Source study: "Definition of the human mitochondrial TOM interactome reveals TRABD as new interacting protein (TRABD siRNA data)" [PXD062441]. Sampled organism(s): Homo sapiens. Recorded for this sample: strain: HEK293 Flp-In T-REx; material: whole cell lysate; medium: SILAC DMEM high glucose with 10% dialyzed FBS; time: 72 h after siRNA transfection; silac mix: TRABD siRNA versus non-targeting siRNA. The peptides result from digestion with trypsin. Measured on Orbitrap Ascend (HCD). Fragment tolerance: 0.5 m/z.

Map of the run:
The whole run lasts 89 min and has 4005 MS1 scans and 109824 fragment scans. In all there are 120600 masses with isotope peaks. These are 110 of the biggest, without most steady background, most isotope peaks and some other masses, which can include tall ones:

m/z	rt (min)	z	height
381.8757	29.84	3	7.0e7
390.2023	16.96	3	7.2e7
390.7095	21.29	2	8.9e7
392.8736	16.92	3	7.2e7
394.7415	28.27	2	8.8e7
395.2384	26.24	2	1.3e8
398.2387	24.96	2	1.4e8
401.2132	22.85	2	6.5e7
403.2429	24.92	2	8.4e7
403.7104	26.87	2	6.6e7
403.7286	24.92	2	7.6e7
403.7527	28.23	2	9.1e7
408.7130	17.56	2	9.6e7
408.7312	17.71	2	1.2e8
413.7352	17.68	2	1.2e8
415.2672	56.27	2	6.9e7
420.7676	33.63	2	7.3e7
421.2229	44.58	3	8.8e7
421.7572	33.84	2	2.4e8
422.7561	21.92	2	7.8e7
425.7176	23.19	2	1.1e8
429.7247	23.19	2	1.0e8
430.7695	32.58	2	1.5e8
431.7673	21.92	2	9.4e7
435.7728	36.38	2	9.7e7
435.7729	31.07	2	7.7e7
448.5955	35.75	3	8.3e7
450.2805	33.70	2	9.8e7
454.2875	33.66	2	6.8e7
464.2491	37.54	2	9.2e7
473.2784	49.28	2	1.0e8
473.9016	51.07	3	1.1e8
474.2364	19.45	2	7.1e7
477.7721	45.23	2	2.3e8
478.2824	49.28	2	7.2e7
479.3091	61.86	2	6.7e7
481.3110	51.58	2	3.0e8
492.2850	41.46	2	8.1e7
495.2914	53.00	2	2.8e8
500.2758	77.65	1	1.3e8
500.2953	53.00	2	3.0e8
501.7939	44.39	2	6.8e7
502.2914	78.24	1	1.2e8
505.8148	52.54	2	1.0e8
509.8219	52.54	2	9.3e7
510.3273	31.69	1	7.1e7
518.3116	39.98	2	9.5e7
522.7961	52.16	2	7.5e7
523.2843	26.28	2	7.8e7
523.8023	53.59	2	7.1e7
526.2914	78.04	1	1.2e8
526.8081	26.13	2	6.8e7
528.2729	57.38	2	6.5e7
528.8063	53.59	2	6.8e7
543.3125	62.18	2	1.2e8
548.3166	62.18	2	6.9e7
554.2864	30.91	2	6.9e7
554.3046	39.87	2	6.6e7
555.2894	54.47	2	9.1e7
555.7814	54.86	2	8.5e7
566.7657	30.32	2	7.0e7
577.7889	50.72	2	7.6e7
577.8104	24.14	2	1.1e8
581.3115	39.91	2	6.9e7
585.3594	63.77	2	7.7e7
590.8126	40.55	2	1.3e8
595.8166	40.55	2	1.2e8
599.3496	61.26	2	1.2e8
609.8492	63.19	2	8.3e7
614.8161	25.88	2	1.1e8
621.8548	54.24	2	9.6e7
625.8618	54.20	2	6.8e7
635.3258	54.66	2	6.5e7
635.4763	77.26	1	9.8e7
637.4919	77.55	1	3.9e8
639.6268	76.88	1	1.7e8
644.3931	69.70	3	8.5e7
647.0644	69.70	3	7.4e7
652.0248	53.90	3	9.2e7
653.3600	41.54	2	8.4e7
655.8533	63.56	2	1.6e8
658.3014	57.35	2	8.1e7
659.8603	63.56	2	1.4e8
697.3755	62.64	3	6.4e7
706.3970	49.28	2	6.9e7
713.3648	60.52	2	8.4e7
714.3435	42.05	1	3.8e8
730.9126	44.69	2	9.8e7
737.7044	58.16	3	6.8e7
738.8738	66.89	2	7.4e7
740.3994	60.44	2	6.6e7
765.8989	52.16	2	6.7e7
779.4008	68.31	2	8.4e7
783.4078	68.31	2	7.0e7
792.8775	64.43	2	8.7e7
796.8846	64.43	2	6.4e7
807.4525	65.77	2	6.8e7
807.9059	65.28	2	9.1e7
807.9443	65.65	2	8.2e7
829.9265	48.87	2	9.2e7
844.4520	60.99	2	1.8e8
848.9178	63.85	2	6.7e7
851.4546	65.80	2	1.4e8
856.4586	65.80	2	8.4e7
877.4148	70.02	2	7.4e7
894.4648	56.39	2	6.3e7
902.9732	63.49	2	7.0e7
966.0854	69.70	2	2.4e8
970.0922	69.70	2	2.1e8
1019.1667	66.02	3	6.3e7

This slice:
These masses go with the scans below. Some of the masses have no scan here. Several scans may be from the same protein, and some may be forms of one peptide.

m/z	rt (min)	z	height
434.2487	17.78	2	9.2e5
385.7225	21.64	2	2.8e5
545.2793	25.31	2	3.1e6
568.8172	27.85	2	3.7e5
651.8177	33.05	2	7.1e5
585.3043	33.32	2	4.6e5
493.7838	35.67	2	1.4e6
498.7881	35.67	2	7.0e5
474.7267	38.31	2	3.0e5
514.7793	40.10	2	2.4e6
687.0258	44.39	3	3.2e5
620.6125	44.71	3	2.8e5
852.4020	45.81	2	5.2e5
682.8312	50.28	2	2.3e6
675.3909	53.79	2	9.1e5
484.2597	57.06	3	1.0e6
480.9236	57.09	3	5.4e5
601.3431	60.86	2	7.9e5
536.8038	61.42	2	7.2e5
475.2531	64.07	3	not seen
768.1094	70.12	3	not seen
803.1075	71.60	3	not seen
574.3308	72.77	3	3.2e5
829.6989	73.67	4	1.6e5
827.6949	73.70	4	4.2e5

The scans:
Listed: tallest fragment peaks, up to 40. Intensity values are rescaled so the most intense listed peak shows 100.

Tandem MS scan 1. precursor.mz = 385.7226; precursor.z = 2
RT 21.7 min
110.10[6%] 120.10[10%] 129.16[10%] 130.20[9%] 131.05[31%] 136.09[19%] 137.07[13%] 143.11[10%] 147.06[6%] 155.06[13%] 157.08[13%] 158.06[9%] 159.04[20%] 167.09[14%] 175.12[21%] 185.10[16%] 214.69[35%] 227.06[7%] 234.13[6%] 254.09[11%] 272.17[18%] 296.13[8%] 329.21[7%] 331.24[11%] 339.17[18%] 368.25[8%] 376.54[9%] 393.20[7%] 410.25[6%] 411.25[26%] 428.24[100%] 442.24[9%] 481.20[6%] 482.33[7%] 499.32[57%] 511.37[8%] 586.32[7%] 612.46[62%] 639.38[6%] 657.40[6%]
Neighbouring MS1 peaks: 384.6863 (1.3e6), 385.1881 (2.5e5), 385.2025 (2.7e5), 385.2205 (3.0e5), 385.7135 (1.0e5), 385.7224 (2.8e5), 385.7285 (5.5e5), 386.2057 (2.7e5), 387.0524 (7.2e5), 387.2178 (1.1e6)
Ions assigned:
- 185.10: y1
- 272.17: y2
- 499.32: b5
- 586.32: b6
- 167.09: y1-H2O
- 254.09: y2-H2O
- 481.20: b5-H2O
- 482.33: b5-NH3
- 442.24: y4 or b4
- 376.54: precursor-H2O^2+
What it could be:
1. QSLLGSR(+10) (95%)
Protein: Rho guanine nucleotide exchange factor 2 (ARHGEF2, Q92974)

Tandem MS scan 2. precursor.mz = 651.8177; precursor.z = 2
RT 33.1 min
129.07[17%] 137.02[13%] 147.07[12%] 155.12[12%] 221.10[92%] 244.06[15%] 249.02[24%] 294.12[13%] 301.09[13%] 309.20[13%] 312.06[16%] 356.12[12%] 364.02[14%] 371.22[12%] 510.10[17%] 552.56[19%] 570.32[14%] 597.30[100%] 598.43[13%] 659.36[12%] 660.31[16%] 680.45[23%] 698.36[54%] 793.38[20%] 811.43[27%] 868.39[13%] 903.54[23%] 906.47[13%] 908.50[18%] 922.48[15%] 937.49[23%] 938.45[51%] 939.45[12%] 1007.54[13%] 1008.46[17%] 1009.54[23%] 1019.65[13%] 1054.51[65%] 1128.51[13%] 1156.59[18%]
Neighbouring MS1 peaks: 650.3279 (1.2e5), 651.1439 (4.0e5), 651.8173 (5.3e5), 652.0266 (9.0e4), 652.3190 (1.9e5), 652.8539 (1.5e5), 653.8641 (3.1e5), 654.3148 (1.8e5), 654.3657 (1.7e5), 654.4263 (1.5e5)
Ions assigned:
- 155.12: y1
- 371.22: y3
- 597.30: y5
- 698.36: y6
- 811.43: y7
- 939.45: y8
- 1054.51: y9
- 249.02: b2
- 364.02: b3
- 137.02: y1-H2O
- 793.38: y7-H2O
- 922.48: y8-NH3
- 221.10: a2
- 598.43: y5 M+1
What it could be:
1. TFDQLTPEESK(+8) (99%)
Protein: Calumenin (CALU, O43852)

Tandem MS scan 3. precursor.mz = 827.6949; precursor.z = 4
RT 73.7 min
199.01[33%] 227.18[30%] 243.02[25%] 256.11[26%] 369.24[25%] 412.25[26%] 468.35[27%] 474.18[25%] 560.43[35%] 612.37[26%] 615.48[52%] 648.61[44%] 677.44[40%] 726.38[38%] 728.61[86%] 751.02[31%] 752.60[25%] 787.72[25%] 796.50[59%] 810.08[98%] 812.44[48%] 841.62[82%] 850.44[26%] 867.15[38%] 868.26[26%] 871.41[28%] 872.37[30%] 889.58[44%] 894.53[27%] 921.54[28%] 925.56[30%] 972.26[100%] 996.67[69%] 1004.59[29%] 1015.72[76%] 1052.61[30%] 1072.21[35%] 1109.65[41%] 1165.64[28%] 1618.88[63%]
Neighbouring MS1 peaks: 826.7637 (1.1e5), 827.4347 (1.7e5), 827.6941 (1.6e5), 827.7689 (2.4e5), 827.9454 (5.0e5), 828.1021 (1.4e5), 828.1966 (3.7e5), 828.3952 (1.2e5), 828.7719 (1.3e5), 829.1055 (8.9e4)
Ions assigned:
- 812.44: y7
- 925.56: y8
- 996.67: y9
- 1109.65: y10
- 1618.88: y15
- 810.08: y15^2+
- 867.15: y16^2+
- 972.26: y18^2+
- 648.61: y18^3+
- 1015.72: y19^2+
- 677.44: y19^3+
- 1072.21: y20^2+
- 227.18: b2
- 1165.64: b12
- 256.11: a3
What it could be:
1. LLGTQHGEGNSALSPLNPGELLIALHNIDSVK (90%)
Protein: Symplekin (SYMPK, Q92797)

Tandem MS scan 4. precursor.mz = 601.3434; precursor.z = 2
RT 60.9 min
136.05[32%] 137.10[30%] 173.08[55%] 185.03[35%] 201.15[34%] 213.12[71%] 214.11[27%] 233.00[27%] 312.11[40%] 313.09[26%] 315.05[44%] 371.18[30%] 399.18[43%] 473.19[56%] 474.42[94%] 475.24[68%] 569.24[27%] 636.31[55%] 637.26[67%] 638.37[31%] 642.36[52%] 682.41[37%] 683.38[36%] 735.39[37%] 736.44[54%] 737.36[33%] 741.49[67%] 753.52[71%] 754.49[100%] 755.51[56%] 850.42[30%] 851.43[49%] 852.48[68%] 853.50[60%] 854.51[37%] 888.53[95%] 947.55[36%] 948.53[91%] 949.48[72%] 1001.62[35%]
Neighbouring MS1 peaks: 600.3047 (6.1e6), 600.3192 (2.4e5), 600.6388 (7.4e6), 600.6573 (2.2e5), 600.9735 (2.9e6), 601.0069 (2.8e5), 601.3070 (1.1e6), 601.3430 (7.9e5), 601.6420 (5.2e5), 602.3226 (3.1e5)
Ions assigned:
- 185.03: y1
- 642.36: y5
- 741.49: y6
- 371.18: y6^2+
- 888.53: y7
- 1001.62: y8
- 201.15: b2
- 173.08: a2
What it could be:
1. SLLFVNTLER(+10) (99%)
Protein: Probable ATP-dependent RNA helicase DDX56 (DDX56, Q9NY93)

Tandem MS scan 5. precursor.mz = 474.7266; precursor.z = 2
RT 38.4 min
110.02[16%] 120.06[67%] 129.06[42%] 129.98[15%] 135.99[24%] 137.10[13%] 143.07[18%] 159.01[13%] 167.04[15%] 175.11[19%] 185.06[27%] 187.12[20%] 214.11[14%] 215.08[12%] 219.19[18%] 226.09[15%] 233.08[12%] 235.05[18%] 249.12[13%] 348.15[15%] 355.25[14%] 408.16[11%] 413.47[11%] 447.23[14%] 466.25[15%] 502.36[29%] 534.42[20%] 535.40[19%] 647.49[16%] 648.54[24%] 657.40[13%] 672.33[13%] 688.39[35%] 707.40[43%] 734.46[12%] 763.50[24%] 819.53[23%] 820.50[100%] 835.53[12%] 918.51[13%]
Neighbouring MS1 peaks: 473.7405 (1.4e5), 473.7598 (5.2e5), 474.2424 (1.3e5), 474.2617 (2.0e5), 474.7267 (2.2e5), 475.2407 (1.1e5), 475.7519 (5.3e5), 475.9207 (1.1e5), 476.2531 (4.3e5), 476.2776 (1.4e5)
Ions assigned:
- 185.06: y1
- 355.25: y3
- 502.36: y4
- 688.39: y6
- 819.53: y7
- 447.23: b4
- 233.08: a2
- 120.06: imm(F)
What it could be:
1. EMGEFGLR(+10) (99%)
Protein: Retinal dehydrogenase 2 (ALDH1A2, O94788)

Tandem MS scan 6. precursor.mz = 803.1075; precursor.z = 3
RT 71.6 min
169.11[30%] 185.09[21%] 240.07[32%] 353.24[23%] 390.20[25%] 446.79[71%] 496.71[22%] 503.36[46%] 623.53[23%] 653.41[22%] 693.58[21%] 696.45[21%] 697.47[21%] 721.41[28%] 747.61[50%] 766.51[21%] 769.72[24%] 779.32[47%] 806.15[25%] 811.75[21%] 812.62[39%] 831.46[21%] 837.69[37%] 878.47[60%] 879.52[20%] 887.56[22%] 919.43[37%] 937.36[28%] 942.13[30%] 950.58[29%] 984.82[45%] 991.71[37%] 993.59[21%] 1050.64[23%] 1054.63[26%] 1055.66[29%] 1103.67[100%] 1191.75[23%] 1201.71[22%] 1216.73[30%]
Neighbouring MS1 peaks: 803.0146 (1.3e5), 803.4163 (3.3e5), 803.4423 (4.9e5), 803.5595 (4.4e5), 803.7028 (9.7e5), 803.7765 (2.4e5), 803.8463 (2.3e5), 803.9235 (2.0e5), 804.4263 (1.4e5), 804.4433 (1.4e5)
Ions assigned:
- 721.41: y6
- 919.43: y8
- 1103.67: y10
- 1216.73: y11
- 991.71: y18^2+
- 1191.75: b12
- 169.11: b2-H2O
What it could be:
1. ADPAALMASLHLLPSPTPNLEIK(+8) (85%)
Protein: Retinal dehydrogenase 2 (ALDH1A2, O94788)

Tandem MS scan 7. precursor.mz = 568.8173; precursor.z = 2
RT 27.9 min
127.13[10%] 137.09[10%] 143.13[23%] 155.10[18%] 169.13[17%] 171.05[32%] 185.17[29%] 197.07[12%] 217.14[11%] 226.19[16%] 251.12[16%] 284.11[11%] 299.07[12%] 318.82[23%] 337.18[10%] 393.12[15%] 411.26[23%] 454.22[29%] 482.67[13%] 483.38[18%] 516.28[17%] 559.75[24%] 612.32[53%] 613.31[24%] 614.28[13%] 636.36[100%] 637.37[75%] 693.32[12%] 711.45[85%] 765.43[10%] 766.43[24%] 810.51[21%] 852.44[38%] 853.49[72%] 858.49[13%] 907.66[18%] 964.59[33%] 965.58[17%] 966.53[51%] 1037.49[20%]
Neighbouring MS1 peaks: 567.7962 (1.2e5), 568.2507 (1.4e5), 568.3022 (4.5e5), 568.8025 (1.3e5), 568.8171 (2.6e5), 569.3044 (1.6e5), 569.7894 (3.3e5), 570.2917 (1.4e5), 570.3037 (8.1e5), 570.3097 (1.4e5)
Ions assigned:
- 185.17: y1
- 284.11: y2
- 483.38: y4
- 612.32: y5
- 711.45: y6
- 810.51: y7
- 907.66: y8
- 454.22: y8^2+
- 964.59: y9
- 853.49: b9
- 337.18: y3-H2O
- 155.10: b2-H2O
- 636.36: b7-H2O
- 765.43: b8-NH3
- 559.75: precursor-H2O^2+
- 613.31: y5 M+1
- 965.58: y9 M+1
What it could be:
1. ATGPVVEQAVR(+10) (99%)
Protein: Probable ATP-dependent RNA helicase DDX56 (DDX56, Q9NY93)

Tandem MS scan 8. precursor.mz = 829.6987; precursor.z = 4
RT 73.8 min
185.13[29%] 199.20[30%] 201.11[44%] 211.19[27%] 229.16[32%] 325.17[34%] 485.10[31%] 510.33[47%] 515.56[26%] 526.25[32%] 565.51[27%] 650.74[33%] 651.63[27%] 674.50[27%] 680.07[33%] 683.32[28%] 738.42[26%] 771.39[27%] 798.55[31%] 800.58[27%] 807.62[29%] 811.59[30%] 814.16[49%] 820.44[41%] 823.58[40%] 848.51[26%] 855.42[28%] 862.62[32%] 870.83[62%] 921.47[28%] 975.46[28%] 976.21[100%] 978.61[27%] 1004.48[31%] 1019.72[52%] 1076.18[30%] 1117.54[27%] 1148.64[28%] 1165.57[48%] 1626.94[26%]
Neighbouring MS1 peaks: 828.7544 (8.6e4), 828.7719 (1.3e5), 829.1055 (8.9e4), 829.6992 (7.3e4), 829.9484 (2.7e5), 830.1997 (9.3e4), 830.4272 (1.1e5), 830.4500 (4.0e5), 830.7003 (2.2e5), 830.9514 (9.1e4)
Relative to scan 3, the neutral mass is about 8.02 Da heavier. Recurring here: scan 3's b12. Moved by the same mass, divided by the ion's charge: that scan's y7 to 820.44, y9 to 1004.48, y10 to 1117.54, y15 to 1626.94, y15^2+ to 814.16.
Ions assigned:
- 683.32: y6
- 820.44: y7
- 1004.48: y9
- 1117.54: y10
- 1626.94: y15
- 814.16: y15^2+
- 976.21: y18^2+
- 1019.72: y19^2+
- 680.07: y19^3+
- 1076.18: y20^2+
- 1165.57: b12
- 199.20: a2
- 870.83: y16^2+ or y25^3+
What it could be:
1. LLGTQHGEGNSALSPLNPGELLIALHNIDSVK(+8) (90%)
Protein: Symplekin (SYMPK, Q92797)

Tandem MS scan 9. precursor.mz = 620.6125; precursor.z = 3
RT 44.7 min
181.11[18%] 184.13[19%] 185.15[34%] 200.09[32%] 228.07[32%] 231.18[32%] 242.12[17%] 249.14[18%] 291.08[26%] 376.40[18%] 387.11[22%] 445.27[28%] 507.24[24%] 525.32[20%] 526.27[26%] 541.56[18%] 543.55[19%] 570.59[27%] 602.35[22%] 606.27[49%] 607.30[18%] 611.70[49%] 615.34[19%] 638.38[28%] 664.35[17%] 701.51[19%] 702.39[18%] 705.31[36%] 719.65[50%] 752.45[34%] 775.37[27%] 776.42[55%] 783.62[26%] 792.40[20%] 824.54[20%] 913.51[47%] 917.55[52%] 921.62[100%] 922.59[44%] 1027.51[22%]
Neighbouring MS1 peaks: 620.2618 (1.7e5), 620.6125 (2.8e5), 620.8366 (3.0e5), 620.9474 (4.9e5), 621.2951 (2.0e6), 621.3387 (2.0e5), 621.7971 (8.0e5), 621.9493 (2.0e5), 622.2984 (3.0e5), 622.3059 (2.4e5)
Ions assigned:
- 185.15: y1
- 606.27: y5
- 705.31: y6
- 776.42: y7
- 913.51: y8
- 664.35: y11^2+
- 792.40: y13^2+
- 387.11: b3-H2O
- 249.14: a2
What it could be:
1. EFQQNNWHAVGC(cam)GFR(+10) (99%)
Protein: Methionine adenosyltransferase 2 subunit beta (MAT2B, Q9NZL9)

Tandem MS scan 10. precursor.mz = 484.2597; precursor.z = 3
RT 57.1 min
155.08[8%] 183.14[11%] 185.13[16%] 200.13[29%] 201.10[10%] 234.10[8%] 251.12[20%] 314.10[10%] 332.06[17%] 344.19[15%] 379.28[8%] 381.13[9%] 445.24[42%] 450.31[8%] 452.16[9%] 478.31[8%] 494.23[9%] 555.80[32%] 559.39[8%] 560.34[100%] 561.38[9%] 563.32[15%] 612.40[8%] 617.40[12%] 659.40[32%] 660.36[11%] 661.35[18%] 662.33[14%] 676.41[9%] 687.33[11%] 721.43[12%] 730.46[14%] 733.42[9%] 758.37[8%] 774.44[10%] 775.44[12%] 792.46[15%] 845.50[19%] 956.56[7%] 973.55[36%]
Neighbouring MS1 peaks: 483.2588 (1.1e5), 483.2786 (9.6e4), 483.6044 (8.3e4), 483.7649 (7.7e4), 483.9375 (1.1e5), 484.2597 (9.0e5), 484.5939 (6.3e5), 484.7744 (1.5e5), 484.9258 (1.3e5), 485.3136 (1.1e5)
Ions assigned:
- 185.13: y1
- 445.24: y3
- 560.34: y4
- 659.40: y5
- 730.46: y6
- 845.50: y7
- 973.55: y8
- 555.80: y9^2+
- 612.40: y10^2+
- 478.31: b4
- 721.43: b6
- 792.46: b7
- 956.56: y8-NH3
- 774.44: b7-H2O
- 775.44: b7-NH3
- 200.13: a2
- 450.31: a4
- 561.38: y4 M+1
- 660.36: y5 M+1
What it could be:
1. NLLHQDAVDLFR(+10) (99%)
Protein: Synaptojanin-2-binding protein (SYNJ2BP, P57105)

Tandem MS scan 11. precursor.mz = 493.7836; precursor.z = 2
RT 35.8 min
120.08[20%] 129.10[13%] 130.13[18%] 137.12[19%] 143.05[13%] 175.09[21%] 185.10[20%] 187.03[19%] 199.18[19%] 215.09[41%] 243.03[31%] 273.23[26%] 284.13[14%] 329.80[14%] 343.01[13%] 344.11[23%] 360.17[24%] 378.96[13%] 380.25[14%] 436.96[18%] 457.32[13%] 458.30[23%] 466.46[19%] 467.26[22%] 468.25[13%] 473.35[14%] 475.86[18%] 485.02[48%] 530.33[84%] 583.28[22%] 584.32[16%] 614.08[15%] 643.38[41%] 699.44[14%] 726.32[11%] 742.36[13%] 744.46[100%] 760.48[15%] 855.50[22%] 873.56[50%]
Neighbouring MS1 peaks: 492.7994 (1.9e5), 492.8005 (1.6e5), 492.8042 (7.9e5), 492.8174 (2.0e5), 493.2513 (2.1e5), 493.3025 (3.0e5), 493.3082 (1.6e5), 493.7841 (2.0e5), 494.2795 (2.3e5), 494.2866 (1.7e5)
Ions assigned:
- 175.09: y1
- 360.17: y3
- 473.35: y4
- 530.33: y5
- 643.38: y6
- 744.46: y7
- 873.56: y8
- 243.03: b2
- 344.11: b3
- 457.32: b4
- 855.50: y8-H2O
- 215.09: a2
- 485.02: precursor-H2O^2+
What it could be:
1. LETLGIGQR (99%)
Protein: Methionine adenosyltransferase 2 subunit beta (MAT2B, Q9NZL9)

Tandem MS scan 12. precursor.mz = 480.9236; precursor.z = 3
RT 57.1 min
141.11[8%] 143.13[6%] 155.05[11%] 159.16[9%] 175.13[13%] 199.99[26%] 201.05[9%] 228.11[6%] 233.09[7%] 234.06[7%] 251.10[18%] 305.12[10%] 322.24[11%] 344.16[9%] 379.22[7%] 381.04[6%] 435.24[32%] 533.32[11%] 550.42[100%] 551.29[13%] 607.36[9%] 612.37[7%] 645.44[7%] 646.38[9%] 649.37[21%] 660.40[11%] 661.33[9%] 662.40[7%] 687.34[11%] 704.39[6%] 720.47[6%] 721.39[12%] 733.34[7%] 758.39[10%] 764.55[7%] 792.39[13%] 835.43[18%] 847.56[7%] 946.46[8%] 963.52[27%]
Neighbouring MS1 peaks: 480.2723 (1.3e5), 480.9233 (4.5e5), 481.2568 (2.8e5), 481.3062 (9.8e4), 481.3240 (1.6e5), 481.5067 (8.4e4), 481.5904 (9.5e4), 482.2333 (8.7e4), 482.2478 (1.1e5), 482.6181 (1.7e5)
Relative to scan 10, this peptide measures about 10.01 Da lighter. Recurring here: that scan's b6 and b7. Moved by the same mass: scan 10's y1 to 175.13, y3 to 435.24, y4 to 550.42, y5 to 649.37, y6 to 720.47.
Ions assigned:
- 175.13: y1
- 322.24: y2
- 435.24: y3
- 550.42: y4
- 649.37: y5
- 720.47: y6
- 835.43: y7
- 963.52: y8
- 607.36: y10^2+
- 228.11: b2
- 721.39: b6
- 792.39: b7
- 305.12: y2-NH3
- 533.32: y4-NH3
- 946.46: y8-NH3
- 704.39: b6-NH3
- 551.29: y4 M+1
What it could be:
1. NLLHQDAVDLFR (99%)
Protein: Synaptojanin-2-binding protein (SYNJ2BP, P57105)

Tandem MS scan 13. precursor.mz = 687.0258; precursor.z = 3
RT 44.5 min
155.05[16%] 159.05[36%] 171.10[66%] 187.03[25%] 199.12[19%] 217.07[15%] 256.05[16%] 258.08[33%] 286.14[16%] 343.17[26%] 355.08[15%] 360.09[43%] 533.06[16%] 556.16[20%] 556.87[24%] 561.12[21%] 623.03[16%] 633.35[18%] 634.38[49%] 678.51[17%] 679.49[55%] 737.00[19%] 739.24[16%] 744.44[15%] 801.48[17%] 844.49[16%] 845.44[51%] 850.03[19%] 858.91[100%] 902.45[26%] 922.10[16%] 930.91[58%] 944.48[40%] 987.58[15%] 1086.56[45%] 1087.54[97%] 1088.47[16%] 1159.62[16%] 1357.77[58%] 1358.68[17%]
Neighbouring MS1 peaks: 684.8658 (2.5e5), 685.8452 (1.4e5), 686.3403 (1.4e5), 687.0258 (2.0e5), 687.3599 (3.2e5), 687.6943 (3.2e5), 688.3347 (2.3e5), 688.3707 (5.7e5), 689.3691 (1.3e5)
Ions assigned:
- 155.05: y1
- 744.44: y6
- 801.48: y7
- 1159.62: y10
- 1357.77: y12
- 679.49: y12^2+
- 737.00: y13^2+
- 858.91: y15^2+
- 902.45: y16^2+
- 930.91: y17^2+
- 199.12: b2
- 256.05: b3
- 343.17: b4
- 850.03: y15-H2O^2+
- 922.10: y17-H2O^2+
- 556.87: b11-H2O^2+
- 171.10: a2
- 1358.68: y12 M+1
What it could be:
1. VVGSPFDPTTEQGPQIDK(+8)K(+8) (99%)
Protein: Retinal dehydrogenase 2 (ALDH1A2, O94788)

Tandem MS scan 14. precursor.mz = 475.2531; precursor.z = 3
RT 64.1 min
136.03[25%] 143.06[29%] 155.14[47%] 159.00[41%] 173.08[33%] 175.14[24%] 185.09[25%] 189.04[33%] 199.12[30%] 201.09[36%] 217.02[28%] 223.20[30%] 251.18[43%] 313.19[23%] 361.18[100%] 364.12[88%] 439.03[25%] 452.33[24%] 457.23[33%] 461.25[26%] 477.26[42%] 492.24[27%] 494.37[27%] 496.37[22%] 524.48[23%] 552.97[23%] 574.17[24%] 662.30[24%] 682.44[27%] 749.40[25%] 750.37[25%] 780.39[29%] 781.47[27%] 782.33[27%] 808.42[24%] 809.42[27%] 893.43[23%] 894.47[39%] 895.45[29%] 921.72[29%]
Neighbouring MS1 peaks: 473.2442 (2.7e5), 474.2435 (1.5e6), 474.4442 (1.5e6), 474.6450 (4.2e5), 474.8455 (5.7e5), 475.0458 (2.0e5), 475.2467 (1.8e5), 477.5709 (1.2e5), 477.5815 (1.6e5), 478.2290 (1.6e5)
Ions assigned:
- 175.14: y1
- 361.18: y2
- 662.30: y4
- 749.40: y5
- 364.12: b3
- 477.26: b4
- 574.17: b5
- 199.12: a2
- 159.00: imm(W)
What it could be:
1. ILHLPTSWDWR (90%)

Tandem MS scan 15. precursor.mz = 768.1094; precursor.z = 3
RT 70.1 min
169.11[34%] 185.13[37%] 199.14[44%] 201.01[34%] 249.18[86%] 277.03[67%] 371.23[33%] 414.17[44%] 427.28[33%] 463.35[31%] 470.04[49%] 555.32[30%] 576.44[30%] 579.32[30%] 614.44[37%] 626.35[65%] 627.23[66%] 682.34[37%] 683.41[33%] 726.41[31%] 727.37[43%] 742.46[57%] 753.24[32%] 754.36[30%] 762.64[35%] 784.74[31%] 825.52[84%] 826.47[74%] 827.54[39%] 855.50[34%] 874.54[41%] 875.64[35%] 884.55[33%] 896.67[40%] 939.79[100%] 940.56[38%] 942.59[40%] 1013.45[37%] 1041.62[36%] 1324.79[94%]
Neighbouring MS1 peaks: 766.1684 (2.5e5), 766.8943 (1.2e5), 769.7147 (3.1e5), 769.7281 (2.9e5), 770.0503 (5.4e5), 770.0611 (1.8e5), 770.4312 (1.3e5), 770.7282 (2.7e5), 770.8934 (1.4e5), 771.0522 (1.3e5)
Ions assigned:
- 614.44: y5
- 742.46: y6
- 855.50: y7
- 942.59: y8
- 1041.62: y9
- 1324.79: y12
- 727.37: y13^2+
- 784.74: y14^2+
- 627.23: y17^3+
- 1013.45: y18^2+
- 277.03: b2
- 249.18: a2
What it could be:
1. YIFPTLDKPSVVSLQNLIVR (99%)
Protein: Rho guanine nucleotide exchange factor 2 (ARHGEF2, Q92974)

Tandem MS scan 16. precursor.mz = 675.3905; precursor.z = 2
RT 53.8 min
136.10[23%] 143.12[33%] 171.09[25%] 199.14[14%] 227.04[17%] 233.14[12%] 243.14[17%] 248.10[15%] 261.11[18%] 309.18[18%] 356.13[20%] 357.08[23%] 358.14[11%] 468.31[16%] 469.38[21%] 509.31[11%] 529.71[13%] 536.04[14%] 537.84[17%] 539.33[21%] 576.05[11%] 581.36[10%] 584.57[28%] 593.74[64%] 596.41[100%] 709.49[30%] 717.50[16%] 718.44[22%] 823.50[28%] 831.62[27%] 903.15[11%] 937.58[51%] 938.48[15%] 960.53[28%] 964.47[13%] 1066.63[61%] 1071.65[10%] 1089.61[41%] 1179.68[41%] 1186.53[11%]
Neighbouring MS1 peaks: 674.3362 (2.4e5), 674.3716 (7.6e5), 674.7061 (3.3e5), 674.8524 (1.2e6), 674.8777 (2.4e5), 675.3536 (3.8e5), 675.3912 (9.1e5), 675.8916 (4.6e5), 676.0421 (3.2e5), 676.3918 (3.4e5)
Ions assigned:
- 468.31: y4
- 539.33: y5
- 596.41: y6
- 709.49: y7
- 823.50: y8
- 937.58: y9
- 469.38: y9^2+
- 1066.63: y10
- 1179.68: y11
- 171.09: b2
- 581.36: y11-H2O^2+
- 509.31: b5-H2O
- 143.12: a2
- 938.48: y9 M+1
What it could be:
1. AVLENNLGAAVLR(+10) (99%)
Protein: Methionine adenosyltransferase 2 subunit beta (MAT2B, Q9NZL9)

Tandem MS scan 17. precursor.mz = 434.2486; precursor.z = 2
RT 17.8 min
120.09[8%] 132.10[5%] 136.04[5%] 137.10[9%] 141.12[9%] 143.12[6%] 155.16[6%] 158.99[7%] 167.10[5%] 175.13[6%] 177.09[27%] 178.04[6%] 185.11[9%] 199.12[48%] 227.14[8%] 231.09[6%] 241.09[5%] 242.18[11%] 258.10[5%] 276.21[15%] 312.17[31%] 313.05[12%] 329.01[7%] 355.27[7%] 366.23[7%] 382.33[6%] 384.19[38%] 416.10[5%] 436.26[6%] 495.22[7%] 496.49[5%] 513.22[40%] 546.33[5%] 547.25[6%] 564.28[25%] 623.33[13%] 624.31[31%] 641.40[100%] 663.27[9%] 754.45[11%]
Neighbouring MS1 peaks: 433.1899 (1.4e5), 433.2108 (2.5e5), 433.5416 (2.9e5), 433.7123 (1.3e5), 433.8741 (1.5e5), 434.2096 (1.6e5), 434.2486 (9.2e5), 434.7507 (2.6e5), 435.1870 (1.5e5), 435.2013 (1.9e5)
Ions assigned:
- 185.11: y1
- 242.18: y2
- 384.19: y4
- 513.22: y5
- 641.40: y6
- 754.45: y7
- 227.14: b2
- 355.27: b3
- 167.10: y1-H2O
- 366.23: y4-H2O
- 495.22: y5-H2O
- 623.33: y6-H2O
- 624.31: y6-NH3
- 312.17: y6-H2O^2+
- 199.12: a2
What it could be:
1. LIQEAAGR(+10) (99%)
Protein: Retinal dehydrogenase 2 (ALDH1A2, O94788)

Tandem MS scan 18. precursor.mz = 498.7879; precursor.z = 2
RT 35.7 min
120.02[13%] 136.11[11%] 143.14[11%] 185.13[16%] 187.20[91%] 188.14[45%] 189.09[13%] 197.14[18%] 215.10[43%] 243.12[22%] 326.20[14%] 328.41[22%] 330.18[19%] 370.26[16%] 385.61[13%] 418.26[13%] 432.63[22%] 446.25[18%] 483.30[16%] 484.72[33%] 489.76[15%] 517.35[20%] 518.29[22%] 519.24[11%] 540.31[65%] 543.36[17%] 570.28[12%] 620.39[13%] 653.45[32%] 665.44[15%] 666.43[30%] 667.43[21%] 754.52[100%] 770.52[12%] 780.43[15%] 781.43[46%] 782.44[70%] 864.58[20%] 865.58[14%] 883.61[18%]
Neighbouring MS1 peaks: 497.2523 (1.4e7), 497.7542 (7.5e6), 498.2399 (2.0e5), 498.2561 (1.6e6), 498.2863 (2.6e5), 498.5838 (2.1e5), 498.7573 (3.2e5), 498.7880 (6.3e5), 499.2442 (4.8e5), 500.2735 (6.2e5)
Against scan 11, this peptide measures about 10.01 Da heavier. Recurring here: scan 11's b2. Moved by the same mass: scan 11's y1 to 185.13, y3 to 370.26, y4 to 483.30, y5 to 540.31, y6 to 653.45.
Ions assigned:
- 185.13: y1
- 370.26: y3
- 483.30: y4
- 540.31: y5
- 653.45: y6
- 754.52: y7
- 883.61: y8
- 243.12: b2
- 326.20: b3-H2O
- 666.43: b7-H2O
- 215.10: a2
- 489.76: precursor-H2O^2+
What it could be:
1. LETLGIGQR(+10) (99%)
Protein: Methionine adenosyltransferase 2 subunit beta (MAT2B, Q9NZL9)

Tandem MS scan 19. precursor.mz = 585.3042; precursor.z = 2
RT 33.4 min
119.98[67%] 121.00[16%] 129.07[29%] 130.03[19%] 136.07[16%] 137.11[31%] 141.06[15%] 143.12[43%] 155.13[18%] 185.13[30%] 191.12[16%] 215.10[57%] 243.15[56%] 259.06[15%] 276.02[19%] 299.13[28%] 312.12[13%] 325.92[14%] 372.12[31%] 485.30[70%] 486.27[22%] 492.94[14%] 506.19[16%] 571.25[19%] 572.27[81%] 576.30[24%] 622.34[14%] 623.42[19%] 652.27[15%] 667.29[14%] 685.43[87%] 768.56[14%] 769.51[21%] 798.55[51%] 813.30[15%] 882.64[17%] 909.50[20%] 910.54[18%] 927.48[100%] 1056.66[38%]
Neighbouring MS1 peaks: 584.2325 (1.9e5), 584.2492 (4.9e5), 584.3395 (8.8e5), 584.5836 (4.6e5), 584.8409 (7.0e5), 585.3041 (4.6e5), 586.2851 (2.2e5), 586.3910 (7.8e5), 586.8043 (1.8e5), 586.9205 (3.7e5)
Ions assigned:
- 185.13: y1
- 299.13: y2
- 572.27: y5
- 685.43: y6
- 798.55: y7
- 927.48: y8
- 1056.66: y9
- 243.15: b2
- 372.12: b3
- 909.50: y8-H2O
- 215.10: a2
- 485.30: y4 or b4
- 667.29: y6-H2O or b6-H2O
- 576.30: precursor-H2O^2+
What it could be:
1. IEELLSGENR(+10) (99%)
Protein: Probable ATP-dependent RNA helicase DDX56 (DDX56, Q9NY93)

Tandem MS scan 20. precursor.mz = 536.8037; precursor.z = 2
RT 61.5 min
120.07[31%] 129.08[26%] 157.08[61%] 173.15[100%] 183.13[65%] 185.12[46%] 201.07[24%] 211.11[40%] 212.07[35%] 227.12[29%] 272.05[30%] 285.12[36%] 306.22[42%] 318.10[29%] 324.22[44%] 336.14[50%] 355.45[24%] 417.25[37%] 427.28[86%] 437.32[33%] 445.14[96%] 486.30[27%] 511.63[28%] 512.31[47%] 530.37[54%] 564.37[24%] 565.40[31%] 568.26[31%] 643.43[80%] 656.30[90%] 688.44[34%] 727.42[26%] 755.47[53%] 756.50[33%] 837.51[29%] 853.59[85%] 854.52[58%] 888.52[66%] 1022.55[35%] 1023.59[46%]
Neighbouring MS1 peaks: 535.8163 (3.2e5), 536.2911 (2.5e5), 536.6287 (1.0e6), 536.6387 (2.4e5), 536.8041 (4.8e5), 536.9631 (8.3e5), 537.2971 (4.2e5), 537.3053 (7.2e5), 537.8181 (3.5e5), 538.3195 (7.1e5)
Ions assigned:
- 427.28: y3
- 688.44: y5
- 888.52: y7
- 272.05: b3
- 157.08: a2
- 185.12: y1 or b2
- 120.07: imm(F)
What it could be:
1. ALSIFNELR(+10) (95%)
Protein: Cell division cycle protein 23 homolog (CDC23, Q9UJX2)

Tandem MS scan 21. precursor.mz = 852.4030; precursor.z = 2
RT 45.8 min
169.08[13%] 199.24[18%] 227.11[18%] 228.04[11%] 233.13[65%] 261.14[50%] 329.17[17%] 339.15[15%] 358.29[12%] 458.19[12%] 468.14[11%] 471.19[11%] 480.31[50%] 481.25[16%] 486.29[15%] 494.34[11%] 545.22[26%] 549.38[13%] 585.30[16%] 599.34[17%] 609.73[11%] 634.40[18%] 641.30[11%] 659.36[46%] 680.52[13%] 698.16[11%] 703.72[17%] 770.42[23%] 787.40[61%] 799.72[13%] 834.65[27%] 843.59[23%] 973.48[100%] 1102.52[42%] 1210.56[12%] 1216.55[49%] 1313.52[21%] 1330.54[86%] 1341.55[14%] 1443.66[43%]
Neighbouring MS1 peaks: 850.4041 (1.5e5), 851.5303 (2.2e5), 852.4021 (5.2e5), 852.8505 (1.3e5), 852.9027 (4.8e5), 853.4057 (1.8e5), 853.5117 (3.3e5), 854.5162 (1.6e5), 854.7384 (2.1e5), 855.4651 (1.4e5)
Ions assigned:
- 329.17: y3
- 458.19: y4
- 545.22: y5
- 659.36: y6
- 787.40: y7
- 973.48: y8
- 1102.52: y9
- 1216.55: y10
- 1330.54: y11
- 1443.66: y12
- 261.14: b2
- 641.30: y6-H2O
- 770.42: y7-NH3
- 1313.52: y11-NH3
- 471.19: b4-NH3
- 585.30: b5-NH3
- 233.13: a2
- 843.59: precursor-H2O^2+
What it could be:
1. IFINNEWQNSESGR(+10) (99%)
Protein: Retinal dehydrogenase 2 (ALDH1A2, O94788)

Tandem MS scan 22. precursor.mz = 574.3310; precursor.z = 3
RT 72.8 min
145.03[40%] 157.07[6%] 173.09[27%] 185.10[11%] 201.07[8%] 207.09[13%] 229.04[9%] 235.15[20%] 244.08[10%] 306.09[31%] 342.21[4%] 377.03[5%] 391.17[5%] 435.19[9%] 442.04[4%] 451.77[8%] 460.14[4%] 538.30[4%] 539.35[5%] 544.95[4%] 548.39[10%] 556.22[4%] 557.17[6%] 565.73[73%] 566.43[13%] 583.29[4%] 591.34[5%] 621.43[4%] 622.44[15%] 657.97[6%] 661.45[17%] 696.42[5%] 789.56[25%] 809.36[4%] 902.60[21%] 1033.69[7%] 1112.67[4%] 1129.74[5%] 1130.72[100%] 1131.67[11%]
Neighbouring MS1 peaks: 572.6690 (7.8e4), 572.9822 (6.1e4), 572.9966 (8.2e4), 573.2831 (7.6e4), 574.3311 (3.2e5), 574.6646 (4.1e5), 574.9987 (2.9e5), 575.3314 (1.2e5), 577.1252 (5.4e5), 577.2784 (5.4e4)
Ions assigned:
- 185.10: y1
- 435.19: y3
- 548.39: y4
- 661.45: y5
- 789.56: y6
- 902.60: y7
- 451.77: y7^2+
- 1033.69: y8
- 1130.72: y9
- 565.73: y9^2+
- 622.44: y10^2+
- 657.97: y11^2+
- 173.09: b2
- 244.08: b3
- 591.34: b6
- 460.14: b5-H2O
- 145.03: a2
- 1131.67: y9 M+1
What it could be:
1. TAAYAIPMLQLLLHR(+10) (99%)
Protein: Probable ATP-dependent RNA helicase DDX56 (DDX56, Q9NY93)

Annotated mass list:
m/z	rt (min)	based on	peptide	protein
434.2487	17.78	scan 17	LIQEAAGR(+10)	ALDH1A2
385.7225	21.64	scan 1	QSLLGSR(+10)	ARHGEF2
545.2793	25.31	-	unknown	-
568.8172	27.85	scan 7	ATGPVVEQAVR(+10)	DDX56
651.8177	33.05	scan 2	TFDQLTPEESK(+8)	CALU
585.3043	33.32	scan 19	IEELLSGENR(+10)	DDX56
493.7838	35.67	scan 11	LETLGIGQR	MAT2B
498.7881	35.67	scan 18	LETLGIGQR(+10)	MAT2B
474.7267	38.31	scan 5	EMGEFGLR(+10)	ALDH1A2
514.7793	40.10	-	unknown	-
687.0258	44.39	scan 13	VVGSPFDPTTEQGPQIDK(+8)K(+8)	ALDH1A2
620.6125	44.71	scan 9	EFQQNNWHAVGC(cam)GFR(+10)	MAT2B
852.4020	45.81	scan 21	IFINNEWQNSESGR(+10)	ALDH1A2
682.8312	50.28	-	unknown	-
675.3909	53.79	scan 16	AVLENNLGAAVLR(+10)	MAT2B
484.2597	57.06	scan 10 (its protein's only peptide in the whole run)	NLLHQDAVDLFR(+10)	SYNJ2BP (rests on one peptide)
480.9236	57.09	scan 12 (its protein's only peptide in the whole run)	NLLHQDAVDLFR	SYNJ2BP (rests on one peptide)
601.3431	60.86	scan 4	SLLFVNTLER(+10)	DDX56
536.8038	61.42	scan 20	ALSIFNELR(+10)	CDC23
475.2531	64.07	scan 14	ILHLPTSWDWR	-
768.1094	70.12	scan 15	YIFPTLDKPSVVSLQNLIVR	ARHGEF2
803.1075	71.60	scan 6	ADPAALMASLHLLPSPTPNLEIK(+8)	ALDH1A2
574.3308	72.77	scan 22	TAAYAIPMLQLLLHR(+10)	DDX56
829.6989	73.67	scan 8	LLGTQHGEGNSALSPLNPGELLIALHNIDSVK(+8)	SYMPK
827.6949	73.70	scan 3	LLGTQHGEGNSALSPLNPGELLIALHNIDSVK	SYMPK

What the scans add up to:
- Scans 1 and 15: 2 peptides of Rho guanine nucleotide exchange factor 2 (ARHGEF2, Q92974). These scans cover residues 132-138 and 510-529 of its 986 residues.
- Scans 4, 7, 19 and 22: 4 peptides of Probable ATP-dependent RNA helicase DDX56 (DDX56, Q9NY93). These scans cover residues 58-72, 74-84, 261-270 and 400-409 of its 547 residues.
- Scans 5, 6, 13, 17 and 21: 5 peptides of Retinal dehydrogenase 2 (ALDH1A2, O94788). These scans cover residues 14-36, 40-53, 270-277, 348-366 and 494-501 of its 518 residues.
- Scans 9, 11, 16 and 18: 3 peptides of Methionine adenosyltransferase 2 subunit beta (MAT2B, Q9NZL9). These scans cover residues 47-61, 169-181 and 300-308 of its 334 residues.